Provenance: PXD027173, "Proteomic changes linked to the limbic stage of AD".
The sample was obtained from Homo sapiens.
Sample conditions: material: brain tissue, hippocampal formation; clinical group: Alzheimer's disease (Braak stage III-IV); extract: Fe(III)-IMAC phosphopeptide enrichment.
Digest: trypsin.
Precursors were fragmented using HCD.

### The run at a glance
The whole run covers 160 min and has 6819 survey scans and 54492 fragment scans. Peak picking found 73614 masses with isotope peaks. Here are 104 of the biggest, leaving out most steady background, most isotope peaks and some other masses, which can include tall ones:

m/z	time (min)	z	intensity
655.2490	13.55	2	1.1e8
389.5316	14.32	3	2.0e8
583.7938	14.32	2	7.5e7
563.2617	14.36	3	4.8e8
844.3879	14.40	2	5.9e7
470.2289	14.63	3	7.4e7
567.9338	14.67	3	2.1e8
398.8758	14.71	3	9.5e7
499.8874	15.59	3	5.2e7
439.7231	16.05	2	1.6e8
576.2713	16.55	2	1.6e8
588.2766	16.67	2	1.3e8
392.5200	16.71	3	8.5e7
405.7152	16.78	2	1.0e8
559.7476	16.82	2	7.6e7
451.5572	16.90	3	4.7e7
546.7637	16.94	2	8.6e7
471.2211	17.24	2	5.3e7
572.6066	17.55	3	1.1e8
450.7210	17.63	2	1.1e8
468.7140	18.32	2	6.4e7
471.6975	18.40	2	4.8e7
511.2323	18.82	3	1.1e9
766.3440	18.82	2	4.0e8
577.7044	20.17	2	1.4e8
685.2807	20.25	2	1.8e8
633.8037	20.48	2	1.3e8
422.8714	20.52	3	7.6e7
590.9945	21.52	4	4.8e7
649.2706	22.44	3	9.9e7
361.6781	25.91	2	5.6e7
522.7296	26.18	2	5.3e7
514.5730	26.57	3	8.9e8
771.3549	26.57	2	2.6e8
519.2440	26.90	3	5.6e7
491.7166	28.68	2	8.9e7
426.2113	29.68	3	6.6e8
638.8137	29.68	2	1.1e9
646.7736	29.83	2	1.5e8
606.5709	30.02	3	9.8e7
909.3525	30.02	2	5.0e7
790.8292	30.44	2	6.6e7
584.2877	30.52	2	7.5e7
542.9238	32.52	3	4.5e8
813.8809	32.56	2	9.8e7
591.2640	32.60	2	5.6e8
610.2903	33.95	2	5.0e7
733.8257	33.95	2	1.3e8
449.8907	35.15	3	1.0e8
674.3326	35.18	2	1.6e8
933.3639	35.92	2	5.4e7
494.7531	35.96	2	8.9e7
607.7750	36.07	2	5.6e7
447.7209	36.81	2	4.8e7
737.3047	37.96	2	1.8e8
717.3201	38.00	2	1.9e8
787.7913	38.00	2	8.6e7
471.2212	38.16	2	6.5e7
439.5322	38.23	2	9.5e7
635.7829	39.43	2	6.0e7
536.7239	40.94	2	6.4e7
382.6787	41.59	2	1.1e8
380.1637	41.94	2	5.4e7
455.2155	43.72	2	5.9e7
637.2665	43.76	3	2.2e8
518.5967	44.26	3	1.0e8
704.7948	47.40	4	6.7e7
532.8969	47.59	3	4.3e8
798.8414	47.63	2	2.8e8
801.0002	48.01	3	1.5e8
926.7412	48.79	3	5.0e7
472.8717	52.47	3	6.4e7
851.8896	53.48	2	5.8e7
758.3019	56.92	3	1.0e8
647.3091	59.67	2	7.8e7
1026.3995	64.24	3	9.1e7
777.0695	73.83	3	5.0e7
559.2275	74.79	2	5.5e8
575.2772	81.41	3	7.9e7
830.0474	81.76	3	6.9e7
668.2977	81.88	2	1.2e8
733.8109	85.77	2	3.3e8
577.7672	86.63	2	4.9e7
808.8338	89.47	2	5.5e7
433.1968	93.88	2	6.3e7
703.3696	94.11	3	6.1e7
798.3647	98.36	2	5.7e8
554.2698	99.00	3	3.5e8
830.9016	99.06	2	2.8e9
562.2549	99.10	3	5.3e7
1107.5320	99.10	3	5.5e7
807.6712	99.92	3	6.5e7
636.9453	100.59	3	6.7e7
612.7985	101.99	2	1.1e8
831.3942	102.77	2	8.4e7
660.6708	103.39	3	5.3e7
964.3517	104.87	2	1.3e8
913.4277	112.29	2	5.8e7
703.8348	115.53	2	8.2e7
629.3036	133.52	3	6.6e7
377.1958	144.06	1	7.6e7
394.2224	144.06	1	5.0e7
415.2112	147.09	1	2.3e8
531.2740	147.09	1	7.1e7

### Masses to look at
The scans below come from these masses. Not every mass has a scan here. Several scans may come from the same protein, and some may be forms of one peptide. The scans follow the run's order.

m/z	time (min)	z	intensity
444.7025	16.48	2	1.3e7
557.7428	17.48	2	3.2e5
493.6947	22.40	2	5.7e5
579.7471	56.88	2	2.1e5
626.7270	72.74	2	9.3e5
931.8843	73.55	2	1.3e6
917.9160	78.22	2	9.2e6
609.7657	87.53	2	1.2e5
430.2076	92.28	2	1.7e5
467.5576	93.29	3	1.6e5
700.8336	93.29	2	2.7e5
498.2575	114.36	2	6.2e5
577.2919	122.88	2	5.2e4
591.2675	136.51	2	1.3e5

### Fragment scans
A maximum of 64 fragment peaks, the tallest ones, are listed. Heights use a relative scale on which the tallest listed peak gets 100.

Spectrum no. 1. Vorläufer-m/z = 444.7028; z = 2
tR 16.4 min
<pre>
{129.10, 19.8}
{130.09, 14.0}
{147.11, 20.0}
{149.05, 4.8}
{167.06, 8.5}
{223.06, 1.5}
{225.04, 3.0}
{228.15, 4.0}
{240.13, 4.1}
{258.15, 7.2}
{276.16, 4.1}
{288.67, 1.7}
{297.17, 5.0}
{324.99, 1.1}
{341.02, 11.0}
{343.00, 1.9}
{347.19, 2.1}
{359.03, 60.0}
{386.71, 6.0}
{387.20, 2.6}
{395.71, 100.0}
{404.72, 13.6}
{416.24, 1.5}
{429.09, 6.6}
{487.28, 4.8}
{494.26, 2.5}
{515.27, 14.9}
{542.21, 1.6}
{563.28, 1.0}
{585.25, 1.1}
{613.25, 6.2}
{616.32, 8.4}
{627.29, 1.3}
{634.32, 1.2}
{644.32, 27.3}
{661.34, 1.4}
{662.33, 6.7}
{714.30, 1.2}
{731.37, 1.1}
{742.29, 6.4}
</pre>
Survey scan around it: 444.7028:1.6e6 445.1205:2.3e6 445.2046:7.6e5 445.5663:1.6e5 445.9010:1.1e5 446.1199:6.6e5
Peak assignments: 147.11 y1 +K, 276.16 y2 +E, 347.19 y3 +A, 494.26 y4 +F, 228.15 b2 +RA, 542.21 b4 +S[Phospho]F, 613.25 b5 +A, 742.29 b6 +E, 129.10 y1-H2O, 130.09 y1-NH3, 258.15 y2-H2O, 563.28 y5-H3PO4, 634.32 y6-H3PO4, 297.17 b3-H3PO4, 515.27 b5-H3PO4, 644.32 b6-H3PO4, 585.25 a5, 714.30 a6, 395.71 precursor-H3PO4^2
Assignment: RAS[Phospho]FAEK [firm]
Protein: Plectin (PLEC, Q15149)

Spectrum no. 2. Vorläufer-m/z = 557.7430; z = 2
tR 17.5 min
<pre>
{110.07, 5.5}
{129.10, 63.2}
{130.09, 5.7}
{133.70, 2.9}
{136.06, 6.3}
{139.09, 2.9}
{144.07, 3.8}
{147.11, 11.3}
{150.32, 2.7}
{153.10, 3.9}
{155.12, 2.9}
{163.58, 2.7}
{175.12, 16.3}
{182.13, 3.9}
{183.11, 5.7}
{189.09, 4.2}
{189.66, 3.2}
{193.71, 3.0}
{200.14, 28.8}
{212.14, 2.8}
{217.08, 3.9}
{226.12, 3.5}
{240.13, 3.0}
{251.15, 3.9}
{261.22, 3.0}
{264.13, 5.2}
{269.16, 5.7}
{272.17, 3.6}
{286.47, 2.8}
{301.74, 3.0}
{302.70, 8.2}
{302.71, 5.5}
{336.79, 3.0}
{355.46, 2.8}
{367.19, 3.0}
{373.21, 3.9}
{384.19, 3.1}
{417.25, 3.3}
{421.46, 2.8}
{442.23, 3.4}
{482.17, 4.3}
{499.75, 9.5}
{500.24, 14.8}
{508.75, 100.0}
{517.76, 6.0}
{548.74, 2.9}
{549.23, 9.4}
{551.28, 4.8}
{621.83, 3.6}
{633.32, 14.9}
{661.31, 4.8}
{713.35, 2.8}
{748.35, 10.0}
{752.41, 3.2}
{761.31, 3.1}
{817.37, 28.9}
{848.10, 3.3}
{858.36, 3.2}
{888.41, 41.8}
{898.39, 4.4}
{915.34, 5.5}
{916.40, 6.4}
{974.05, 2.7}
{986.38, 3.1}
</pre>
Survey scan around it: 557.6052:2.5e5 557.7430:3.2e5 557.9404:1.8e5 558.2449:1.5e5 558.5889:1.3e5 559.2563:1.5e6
Peak assignments: 175.12 y1 +R, 417.25 y3 +LE, 633.32 y5 +SE, 748.35 y6 +D, 915.34 y7 +S[Phospho], 986.38 y8 +A, 200.14 b2 +KA, 482.17 b4 +S[Phospho]D, 817.37 y7-H3PO4, 888.41 y8-H3PO4, 182.13 b2-H2O, 183.11 b2-NH3, 269.16 b3-H3PO4, 384.19 b4-H3PO4, 713.35 b7-H3PO4, 508.75 precursor-H3PO4^2, 548.74 precursor-H2O^2, 549.23 precursor-NH3^2, 189.09 int SE-CO, 217.08 int SE
Assignment: KAS[Phospho]DSELER [firm]
Protein: Plectin (PLEC, Q15149)

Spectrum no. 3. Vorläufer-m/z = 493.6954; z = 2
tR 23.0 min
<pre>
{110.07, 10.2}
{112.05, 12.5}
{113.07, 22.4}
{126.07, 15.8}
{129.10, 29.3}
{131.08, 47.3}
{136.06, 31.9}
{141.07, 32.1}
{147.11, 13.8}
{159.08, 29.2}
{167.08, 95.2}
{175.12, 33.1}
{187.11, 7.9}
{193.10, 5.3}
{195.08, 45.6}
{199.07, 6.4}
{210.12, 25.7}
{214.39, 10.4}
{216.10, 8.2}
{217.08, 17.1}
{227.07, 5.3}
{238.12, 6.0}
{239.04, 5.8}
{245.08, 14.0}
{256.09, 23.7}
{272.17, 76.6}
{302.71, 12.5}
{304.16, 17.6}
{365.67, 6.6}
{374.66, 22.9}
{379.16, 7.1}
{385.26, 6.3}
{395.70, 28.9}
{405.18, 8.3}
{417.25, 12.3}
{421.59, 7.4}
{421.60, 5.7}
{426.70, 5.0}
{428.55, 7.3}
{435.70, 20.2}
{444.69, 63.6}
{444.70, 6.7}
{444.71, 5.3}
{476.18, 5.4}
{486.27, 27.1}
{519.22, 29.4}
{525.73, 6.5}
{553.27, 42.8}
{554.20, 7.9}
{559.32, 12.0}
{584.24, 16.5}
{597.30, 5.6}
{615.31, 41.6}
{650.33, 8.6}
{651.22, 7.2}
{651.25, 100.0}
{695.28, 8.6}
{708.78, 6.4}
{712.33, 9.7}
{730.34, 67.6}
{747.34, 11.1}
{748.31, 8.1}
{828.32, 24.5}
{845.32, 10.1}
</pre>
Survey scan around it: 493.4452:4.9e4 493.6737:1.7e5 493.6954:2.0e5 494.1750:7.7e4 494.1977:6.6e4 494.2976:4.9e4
Peak assignments: 175.12 y1 +R, 304.16 y2 +E, 417.25 y3 +L, 828.32 y6 +DS[Phospho]E, 159.08 b2 +AS, 615.31 y5-H3PO4, 695.28 y5-H2O, 730.34 y6-H3PO4, 365.67 y6-H3PO4^2, 141.07 b2-H2O, 256.09 b3-H2O, 131.08 a2, 444.70 precursor-H3PO4^2
Assignment: ASDS[Phospho]ELER [good]; or ASDES[Phospho]LER [speculative]
The order of two neighbouring residues is in doubt.
Protein: Plectin (PLEC, Q15149)

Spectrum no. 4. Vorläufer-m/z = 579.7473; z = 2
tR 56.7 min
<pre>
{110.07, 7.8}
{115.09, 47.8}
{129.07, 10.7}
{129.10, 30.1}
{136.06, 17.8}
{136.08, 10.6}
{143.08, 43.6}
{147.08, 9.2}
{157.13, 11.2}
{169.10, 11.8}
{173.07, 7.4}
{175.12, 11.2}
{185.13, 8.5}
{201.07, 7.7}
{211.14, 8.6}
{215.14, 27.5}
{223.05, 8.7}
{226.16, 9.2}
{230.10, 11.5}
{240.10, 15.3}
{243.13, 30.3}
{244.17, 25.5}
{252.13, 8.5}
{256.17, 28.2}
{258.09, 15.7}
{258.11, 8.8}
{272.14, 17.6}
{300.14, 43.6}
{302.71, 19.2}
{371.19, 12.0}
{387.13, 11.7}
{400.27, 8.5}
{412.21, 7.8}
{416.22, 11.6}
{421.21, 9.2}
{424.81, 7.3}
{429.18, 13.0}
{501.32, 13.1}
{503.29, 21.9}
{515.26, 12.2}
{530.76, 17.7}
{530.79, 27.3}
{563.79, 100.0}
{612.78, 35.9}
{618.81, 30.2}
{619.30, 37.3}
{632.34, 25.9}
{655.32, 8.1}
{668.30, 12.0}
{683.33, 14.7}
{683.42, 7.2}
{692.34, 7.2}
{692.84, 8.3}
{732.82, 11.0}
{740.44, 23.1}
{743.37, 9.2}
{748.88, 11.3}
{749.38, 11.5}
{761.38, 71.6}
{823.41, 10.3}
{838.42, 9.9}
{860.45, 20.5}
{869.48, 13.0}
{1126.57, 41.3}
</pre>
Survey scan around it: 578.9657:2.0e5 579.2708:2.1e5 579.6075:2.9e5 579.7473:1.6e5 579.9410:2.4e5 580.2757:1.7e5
Peak assignments: 175.12 y1 +R, 503.29 y5, 632.34 y6 +E, 761.38 y7 +E, 860.45 y8 +V, 743.37 y7-H2O, 201.07 b2-H3PO4, 300.14 b3-H3PO4, 429.18 b4-H3PO4, 530.76 precursor-H3PO4^2
Assignment: S[Phospho]MVEEGTGLR [firm]
Protein: Plectin (PLEC, Q15149)

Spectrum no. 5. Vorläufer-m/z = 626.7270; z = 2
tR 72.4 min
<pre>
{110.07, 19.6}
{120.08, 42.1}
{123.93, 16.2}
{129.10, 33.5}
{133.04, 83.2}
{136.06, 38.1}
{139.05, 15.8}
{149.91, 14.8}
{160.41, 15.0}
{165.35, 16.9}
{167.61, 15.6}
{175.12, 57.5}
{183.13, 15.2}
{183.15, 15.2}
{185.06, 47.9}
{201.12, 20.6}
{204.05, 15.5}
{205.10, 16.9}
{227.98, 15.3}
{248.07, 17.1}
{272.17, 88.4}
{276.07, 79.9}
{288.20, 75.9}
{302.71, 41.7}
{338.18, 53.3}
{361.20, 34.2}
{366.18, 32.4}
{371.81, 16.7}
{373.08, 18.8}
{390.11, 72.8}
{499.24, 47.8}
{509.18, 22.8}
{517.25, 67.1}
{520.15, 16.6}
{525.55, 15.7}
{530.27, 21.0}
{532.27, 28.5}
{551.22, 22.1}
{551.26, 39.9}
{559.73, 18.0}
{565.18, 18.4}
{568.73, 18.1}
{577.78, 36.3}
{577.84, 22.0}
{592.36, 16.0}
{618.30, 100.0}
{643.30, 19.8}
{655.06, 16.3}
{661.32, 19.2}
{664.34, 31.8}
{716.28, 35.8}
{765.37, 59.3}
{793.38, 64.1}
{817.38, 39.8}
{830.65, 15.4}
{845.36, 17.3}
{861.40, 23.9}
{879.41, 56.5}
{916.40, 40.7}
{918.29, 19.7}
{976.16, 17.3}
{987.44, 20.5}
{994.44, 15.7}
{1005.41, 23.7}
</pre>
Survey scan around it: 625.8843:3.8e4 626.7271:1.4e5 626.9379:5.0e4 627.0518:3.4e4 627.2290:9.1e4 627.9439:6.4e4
Peak assignments: 175.12 y1 +R, 361.20 y2 +W, 716.28 y5 +TSS[Phospho], 276.07 b2 +C[Carbamidomethyl]D, 390.11 b3 +N, 517.25 y4-H3PO4, 618.30 y5-H3PO4, 765.37 y6-H3PO4, 879.41 y7-H3PO4, 994.44 y8-H3PO4, 373.08 b3-NH3, 520.15 b4-NH3, 133.04 a1, 248.07 a2, 120.08 Imm-F
Assignment: C[Carbamidomethyl]DNFTSS[Phospho]WR [tentative]; or C[Carbamidomethyl]DNFTS[Phospho]SWR [tentative]
Positional isomers that this scan does not fully resolve.
Protein: Plectin (PLEC, Q15149)

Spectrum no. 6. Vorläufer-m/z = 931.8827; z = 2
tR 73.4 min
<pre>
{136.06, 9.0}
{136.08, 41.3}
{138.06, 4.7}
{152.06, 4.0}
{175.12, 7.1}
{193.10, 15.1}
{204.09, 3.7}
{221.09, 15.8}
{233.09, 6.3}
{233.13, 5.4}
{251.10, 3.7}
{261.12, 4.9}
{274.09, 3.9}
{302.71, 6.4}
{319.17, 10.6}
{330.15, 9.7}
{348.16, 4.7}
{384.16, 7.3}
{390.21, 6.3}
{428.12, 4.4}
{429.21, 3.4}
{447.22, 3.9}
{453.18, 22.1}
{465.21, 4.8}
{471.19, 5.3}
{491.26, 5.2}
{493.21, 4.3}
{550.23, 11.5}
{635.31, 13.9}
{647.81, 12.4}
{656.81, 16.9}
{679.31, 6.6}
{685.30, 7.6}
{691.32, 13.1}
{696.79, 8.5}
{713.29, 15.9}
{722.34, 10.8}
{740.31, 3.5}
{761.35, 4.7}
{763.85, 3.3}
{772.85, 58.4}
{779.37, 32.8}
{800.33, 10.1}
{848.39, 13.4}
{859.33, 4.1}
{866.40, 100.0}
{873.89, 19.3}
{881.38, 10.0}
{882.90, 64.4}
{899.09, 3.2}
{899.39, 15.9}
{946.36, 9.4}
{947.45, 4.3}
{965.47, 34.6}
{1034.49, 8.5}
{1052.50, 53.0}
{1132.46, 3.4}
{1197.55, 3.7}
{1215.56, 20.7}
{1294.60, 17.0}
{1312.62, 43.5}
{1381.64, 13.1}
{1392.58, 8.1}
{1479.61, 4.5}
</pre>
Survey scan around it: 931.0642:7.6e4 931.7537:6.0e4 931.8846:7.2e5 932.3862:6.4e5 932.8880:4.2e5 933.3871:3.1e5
Peak assignments: 175.12 y1 +R, 319.17 y3 +GS, 390.21 y4 +A, 491.26 y5 +T, 635.31 y7 +GS, 722.34 y8 +S, 779.37 y9 +G, 866.40 y10 +S, 965.47 y11 +V, 1052.50 y12 +S, 1215.56 y13 +Y, 1312.62 y14 +P, 656.81 y14^2, 1479.61 y15 +S[Phospho], 740.31 y15^2, 221.09 b2 +GY, 384.16 b3 +Y, 761.35 y9-H2O, 848.39 y10-H2O, 947.45 y11-H2O, 1034.49 y12-H2O, 1197.55 y13-H2O, 1294.60 y14-H2O, 647.81 y14-H2O^2, 1381.64 y15-H3PO4, 691.32 y15-H3PO4^2, 772.85 y16-H3PO4^2, 453.18 b4-H3PO4, 550.23 b5-H3PO4, 713.29 b6-H3PO4, 800.33 b7-H3PO4, 899.39 b8-H3PO4, 193.10 a2, 882.90 precursor-H3PO4^2, 233.09 int YS-H2O, 233.13 int PY-CO, 251.10 int YS, 261.12 int PY, 330.15 int PYS-H2O, 348.16 int PYS, 428.12 int YS[Phospho]P, 447.22 int PYSV, 136.08 Imm-Y
Assignment: GYYS[Phospho]PYSVSGSGSTAGSR [fair]; or GYYSPYS[Phospho]VSGSGSTAGSR [speculative]
Positional isomers that this scan does not fully resolve.
Protein: Plectin (PLEC, Q15149)

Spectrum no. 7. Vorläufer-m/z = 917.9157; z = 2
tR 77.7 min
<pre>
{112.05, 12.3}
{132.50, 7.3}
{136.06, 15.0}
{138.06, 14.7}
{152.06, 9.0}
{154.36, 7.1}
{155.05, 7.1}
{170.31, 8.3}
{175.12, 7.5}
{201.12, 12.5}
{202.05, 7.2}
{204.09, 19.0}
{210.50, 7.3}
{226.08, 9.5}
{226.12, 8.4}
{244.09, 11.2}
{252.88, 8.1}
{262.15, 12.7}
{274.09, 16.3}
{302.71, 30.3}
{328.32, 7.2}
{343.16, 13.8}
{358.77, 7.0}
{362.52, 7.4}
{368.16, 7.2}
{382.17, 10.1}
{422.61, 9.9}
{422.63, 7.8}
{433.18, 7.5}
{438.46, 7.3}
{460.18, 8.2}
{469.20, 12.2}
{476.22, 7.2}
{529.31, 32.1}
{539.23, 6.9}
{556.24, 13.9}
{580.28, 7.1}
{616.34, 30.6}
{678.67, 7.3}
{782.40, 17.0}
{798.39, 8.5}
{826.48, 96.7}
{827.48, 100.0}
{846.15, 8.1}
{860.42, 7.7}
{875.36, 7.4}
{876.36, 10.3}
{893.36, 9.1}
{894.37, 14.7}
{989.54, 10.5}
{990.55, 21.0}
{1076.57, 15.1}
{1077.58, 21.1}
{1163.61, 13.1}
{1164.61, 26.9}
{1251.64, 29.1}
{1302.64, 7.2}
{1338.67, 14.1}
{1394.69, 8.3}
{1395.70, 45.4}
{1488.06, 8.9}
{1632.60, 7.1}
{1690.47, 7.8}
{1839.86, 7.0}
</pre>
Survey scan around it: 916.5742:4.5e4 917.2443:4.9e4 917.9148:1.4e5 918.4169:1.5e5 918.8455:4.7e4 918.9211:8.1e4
Peak assignments: 175.12 y1 +R, 262.15 y2 +S, 529.31 y5 +PAV, 616.34 y6 +S, 826.48 y8 +PI, 989.54 y9 +Y, 1076.57 y10 +S, 1163.61 y11 +S, 1394.69 y14 +GSS, 244.09 b3-H3PO4, 343.16 b4-H3PO4, 827.48 y8 M+1
Assignment: S[Phospho]SSVGSSSSYPISPAVSR [tentative]; or SSS[Phospho]VGSSSSYPISPAVSR [speculative]; or SS[Phospho]SVGSSSSYPISPAVSR [speculative]
Positional isomers that this scan does not fully resolve.
Protein: Plectin (PLEC, Q15149)

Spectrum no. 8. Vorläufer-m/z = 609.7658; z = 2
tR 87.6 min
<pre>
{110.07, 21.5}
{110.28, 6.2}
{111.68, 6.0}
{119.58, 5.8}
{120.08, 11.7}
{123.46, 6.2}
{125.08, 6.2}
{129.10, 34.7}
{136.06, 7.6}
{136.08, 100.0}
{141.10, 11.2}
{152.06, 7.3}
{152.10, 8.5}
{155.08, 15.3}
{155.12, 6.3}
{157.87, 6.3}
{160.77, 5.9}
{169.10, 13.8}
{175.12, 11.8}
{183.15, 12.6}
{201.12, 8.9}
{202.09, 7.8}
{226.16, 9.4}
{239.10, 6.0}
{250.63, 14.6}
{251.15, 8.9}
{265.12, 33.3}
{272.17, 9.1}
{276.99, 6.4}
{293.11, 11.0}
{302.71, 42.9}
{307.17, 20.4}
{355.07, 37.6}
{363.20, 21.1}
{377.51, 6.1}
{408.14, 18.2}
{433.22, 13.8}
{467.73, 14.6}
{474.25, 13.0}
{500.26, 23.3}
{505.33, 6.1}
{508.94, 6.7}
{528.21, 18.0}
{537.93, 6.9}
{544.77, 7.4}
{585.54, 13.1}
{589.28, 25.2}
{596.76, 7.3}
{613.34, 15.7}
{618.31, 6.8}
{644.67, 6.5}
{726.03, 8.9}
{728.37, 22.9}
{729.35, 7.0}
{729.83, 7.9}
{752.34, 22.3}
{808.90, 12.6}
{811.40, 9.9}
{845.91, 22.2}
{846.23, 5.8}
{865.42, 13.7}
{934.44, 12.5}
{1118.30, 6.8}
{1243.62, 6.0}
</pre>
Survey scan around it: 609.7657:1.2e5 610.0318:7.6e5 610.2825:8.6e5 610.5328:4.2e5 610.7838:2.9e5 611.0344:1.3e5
Peak assignments: 175.12 y1 +R, 272.17 y2 +P, 474.25 y4 +AM, 589.28 y5 +D, 752.34 y6 +Y, 865.42 y7 +L, 433.22 y7^2, 934.44 y8-H3PO4, 467.73 y8-H3PO4^2, 169.10 b2-H2O, 136.08 Imm-Y
Assignment: VSS[Phospho]LYDAMPR [fair]; or VS[Phospho]SLYDAMPR [speculative]
Positional isomers that this scan does not fully resolve.
Protein: Plectin (PLEC, Q15149)

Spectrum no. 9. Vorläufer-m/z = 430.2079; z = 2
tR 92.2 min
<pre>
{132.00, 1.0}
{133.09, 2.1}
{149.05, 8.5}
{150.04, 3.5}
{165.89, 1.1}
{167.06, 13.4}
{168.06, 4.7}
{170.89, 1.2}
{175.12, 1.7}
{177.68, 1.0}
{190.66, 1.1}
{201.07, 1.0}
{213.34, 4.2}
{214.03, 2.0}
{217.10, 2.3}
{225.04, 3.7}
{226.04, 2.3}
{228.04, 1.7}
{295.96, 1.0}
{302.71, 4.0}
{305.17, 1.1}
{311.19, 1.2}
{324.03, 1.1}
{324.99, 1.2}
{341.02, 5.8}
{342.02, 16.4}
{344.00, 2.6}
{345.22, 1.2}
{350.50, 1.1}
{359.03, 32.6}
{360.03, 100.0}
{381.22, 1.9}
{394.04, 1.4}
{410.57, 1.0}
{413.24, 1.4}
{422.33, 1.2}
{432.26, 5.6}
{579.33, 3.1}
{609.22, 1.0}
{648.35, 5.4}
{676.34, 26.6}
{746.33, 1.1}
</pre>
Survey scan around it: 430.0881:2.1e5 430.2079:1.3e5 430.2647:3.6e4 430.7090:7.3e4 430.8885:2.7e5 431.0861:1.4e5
Peak assignments: 175.12 y1 +R, 345.22 y3 +GL, 432.26 y4 +S, 579.33 y5 +F, 746.33 y6 +S[Phospho], 648.35 y6-H3PO4, 381.22 precursor-H3PO4^2
Assignment: LS[Phospho]FSGLR [good]
Protein: Plectin (PLEC, Q15149)

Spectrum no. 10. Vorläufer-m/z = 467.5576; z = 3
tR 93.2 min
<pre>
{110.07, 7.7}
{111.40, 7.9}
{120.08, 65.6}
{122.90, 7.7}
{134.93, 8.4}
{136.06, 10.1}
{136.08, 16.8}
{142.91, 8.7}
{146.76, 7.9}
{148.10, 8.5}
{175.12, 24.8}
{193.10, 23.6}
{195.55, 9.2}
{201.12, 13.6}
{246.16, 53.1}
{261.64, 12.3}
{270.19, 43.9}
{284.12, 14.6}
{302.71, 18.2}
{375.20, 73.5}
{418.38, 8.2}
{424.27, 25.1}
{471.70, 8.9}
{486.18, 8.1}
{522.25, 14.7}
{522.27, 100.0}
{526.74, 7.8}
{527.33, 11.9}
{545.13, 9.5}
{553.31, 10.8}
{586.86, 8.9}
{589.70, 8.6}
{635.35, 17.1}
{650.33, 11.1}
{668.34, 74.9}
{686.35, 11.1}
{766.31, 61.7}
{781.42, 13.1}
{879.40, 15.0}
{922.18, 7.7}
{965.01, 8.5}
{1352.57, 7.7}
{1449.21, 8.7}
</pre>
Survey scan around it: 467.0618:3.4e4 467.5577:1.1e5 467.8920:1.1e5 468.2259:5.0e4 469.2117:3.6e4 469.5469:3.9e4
Peak assignments: 175.12 y1 +R, 246.16 y2 +A, 375.20 y3 +E, 522.27 y4 +F, 261.64 y4^2, 635.35 y5 +L, 270.19 b2 +RL, 522.25 b4 +T[Phospho]A, 766.31 b6 +ED, 879.40 b7 +L, 424.27 b4-H3PO4, 553.31 b5-H3PO4, 668.34 b6-H3PO4, 781.42 b7-H3PO4, 120.08 Imm-F
Assignment: RLT[Phospho]AEDLFEAR [firm]
Protein: Plectin (PLEC, Q15149)

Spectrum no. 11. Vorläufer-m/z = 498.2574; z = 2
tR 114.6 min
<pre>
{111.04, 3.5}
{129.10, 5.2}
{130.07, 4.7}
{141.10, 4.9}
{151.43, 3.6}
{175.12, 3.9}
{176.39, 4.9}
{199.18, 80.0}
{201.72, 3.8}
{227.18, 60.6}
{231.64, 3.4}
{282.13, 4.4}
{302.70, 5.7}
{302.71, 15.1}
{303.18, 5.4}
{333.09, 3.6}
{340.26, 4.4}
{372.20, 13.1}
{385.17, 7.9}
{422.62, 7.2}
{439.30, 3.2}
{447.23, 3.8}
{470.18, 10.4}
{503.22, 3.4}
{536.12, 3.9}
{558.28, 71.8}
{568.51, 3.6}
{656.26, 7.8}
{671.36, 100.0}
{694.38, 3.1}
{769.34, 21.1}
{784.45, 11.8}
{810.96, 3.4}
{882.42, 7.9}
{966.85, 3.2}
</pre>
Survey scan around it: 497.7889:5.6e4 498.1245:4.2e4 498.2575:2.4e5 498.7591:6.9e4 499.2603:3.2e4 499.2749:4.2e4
Peak assignments: 175.12 y1 +R, 303.18 y2 +Q, 470.18 y3 +S[Phospho], 656.26 y4 +W, 769.34 y5 +L, 385.17 y5^2, 882.42 y6 +L, 227.18 b2 +LL, 340.26 b3 +L, 372.20 y3-H3PO4, 558.28 y4-H3PO4, 671.36 y5-H3PO4, 784.45 y6-H3PO4, 199.18 a2
Assignment: LLLWS[Phospho]QR [firm]
Protein: Plectin (PLEC, Q15149)

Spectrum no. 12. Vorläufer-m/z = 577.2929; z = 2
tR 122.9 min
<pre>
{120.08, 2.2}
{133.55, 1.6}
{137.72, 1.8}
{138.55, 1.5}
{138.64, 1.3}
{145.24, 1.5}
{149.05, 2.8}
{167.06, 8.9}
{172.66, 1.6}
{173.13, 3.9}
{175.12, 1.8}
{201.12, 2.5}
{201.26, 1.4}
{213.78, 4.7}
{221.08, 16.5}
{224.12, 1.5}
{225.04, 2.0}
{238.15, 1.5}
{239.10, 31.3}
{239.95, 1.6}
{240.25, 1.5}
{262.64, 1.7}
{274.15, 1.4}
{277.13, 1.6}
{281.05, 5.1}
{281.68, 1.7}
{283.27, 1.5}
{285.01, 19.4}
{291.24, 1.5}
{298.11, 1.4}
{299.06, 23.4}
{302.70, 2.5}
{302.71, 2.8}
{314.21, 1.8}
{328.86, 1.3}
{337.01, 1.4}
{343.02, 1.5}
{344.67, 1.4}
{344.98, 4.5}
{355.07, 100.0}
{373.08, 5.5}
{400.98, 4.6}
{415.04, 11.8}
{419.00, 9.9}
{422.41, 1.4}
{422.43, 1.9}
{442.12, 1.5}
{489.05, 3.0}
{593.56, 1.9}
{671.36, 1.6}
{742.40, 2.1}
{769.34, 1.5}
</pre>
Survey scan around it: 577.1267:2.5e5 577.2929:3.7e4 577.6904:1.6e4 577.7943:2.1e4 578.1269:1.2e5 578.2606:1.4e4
Peak assignments: 175.12 y1 +R, 769.34 y5, 201.12 b2 +SL, 314.21 b3 +L, 671.36 y5-H3PO4, 742.40 y6-H3PO4, 173.13 a2
Assignment: SLLAWQS[Phospho]LR [tentative]
Protein: Plectin (PLEC, Q15149), if the peptide is right

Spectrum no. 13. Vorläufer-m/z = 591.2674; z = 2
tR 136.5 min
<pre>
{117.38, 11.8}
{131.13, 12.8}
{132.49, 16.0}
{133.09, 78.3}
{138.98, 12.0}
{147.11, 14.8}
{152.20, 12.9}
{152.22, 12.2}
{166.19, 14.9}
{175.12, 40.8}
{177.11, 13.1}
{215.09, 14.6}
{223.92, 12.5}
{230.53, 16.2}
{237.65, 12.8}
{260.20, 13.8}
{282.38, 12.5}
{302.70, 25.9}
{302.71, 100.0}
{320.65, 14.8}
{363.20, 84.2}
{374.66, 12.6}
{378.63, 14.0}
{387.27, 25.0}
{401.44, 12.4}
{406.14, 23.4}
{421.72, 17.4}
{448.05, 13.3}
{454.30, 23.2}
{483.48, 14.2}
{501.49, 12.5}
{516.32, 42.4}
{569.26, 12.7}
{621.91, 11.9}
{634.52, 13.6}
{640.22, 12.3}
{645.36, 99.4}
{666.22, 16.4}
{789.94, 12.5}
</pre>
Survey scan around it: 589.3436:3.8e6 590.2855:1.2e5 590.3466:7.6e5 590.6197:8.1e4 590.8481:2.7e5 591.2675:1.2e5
Peak assignments: 175.12 y1 +R, 387.27 y3 +LV, 516.32 y4 +E, 645.36 y5 +E, 406.14 b3 +[Gln->pyro-Glu]-QIT[Phospho], 666.22 b5 +ME
Assignment: [Gln->pyro-Glu]-QIT[Phospho]MEELVR [firm]
Protein: Plectin (PLEC, Q15149)

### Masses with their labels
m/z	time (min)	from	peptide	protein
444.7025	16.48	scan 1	RAS[Phospho]FAEK	PLEC
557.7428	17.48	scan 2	KAS[Phospho]DSELER	PLEC
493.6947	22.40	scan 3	ASDS[Phospho]ELER	PLEC
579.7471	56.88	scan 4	S[Phospho]MVEEGTGLR	PLEC
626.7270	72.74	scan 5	C[Carbamidomethyl]DNFTSS[Phospho]WR (site uncertain)	PLEC
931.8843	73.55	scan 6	GYYS[Phospho]PYSVSGSGSTAGSR (site uncertain)	PLEC
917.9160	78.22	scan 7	S[Phospho]SSVGSSSSYPISPAVSR (site uncertain)	PLEC
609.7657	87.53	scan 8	VSS[Phospho]LYDAMPR (site uncertain)	PLEC
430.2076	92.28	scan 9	LS[Phospho]FSGLR	PLEC
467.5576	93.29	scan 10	RLT[Phospho]AEDLFEAR	PLEC
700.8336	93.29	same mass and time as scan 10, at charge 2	RLT[Phospho]AEDLFEAR	PLEC
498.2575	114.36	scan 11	LLLWS[Phospho]QR	PLEC
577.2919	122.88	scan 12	SLLAWQS[Phospho]LR (only a guess)	PLEC, if the peptide is right
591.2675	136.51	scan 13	[Gln->pyro-Glu]-QIT[Phospho]MEELVR	PLEC

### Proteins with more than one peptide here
- Scans 1, 2, 3, 4, 5, 6, 7, 8, 9, 10, 11 and 13: 12 peptides of Plectin (PLEC, Q15149). These scans cover residues 301-307, 317-325, 392-401, 1719-1725, 2037-2045, 3440-3446, 3783-3793, 4028-4036, 4384-4401, 4590-4599 and 4610-4627 of its 4684 residues. Scan 12 may belong here too.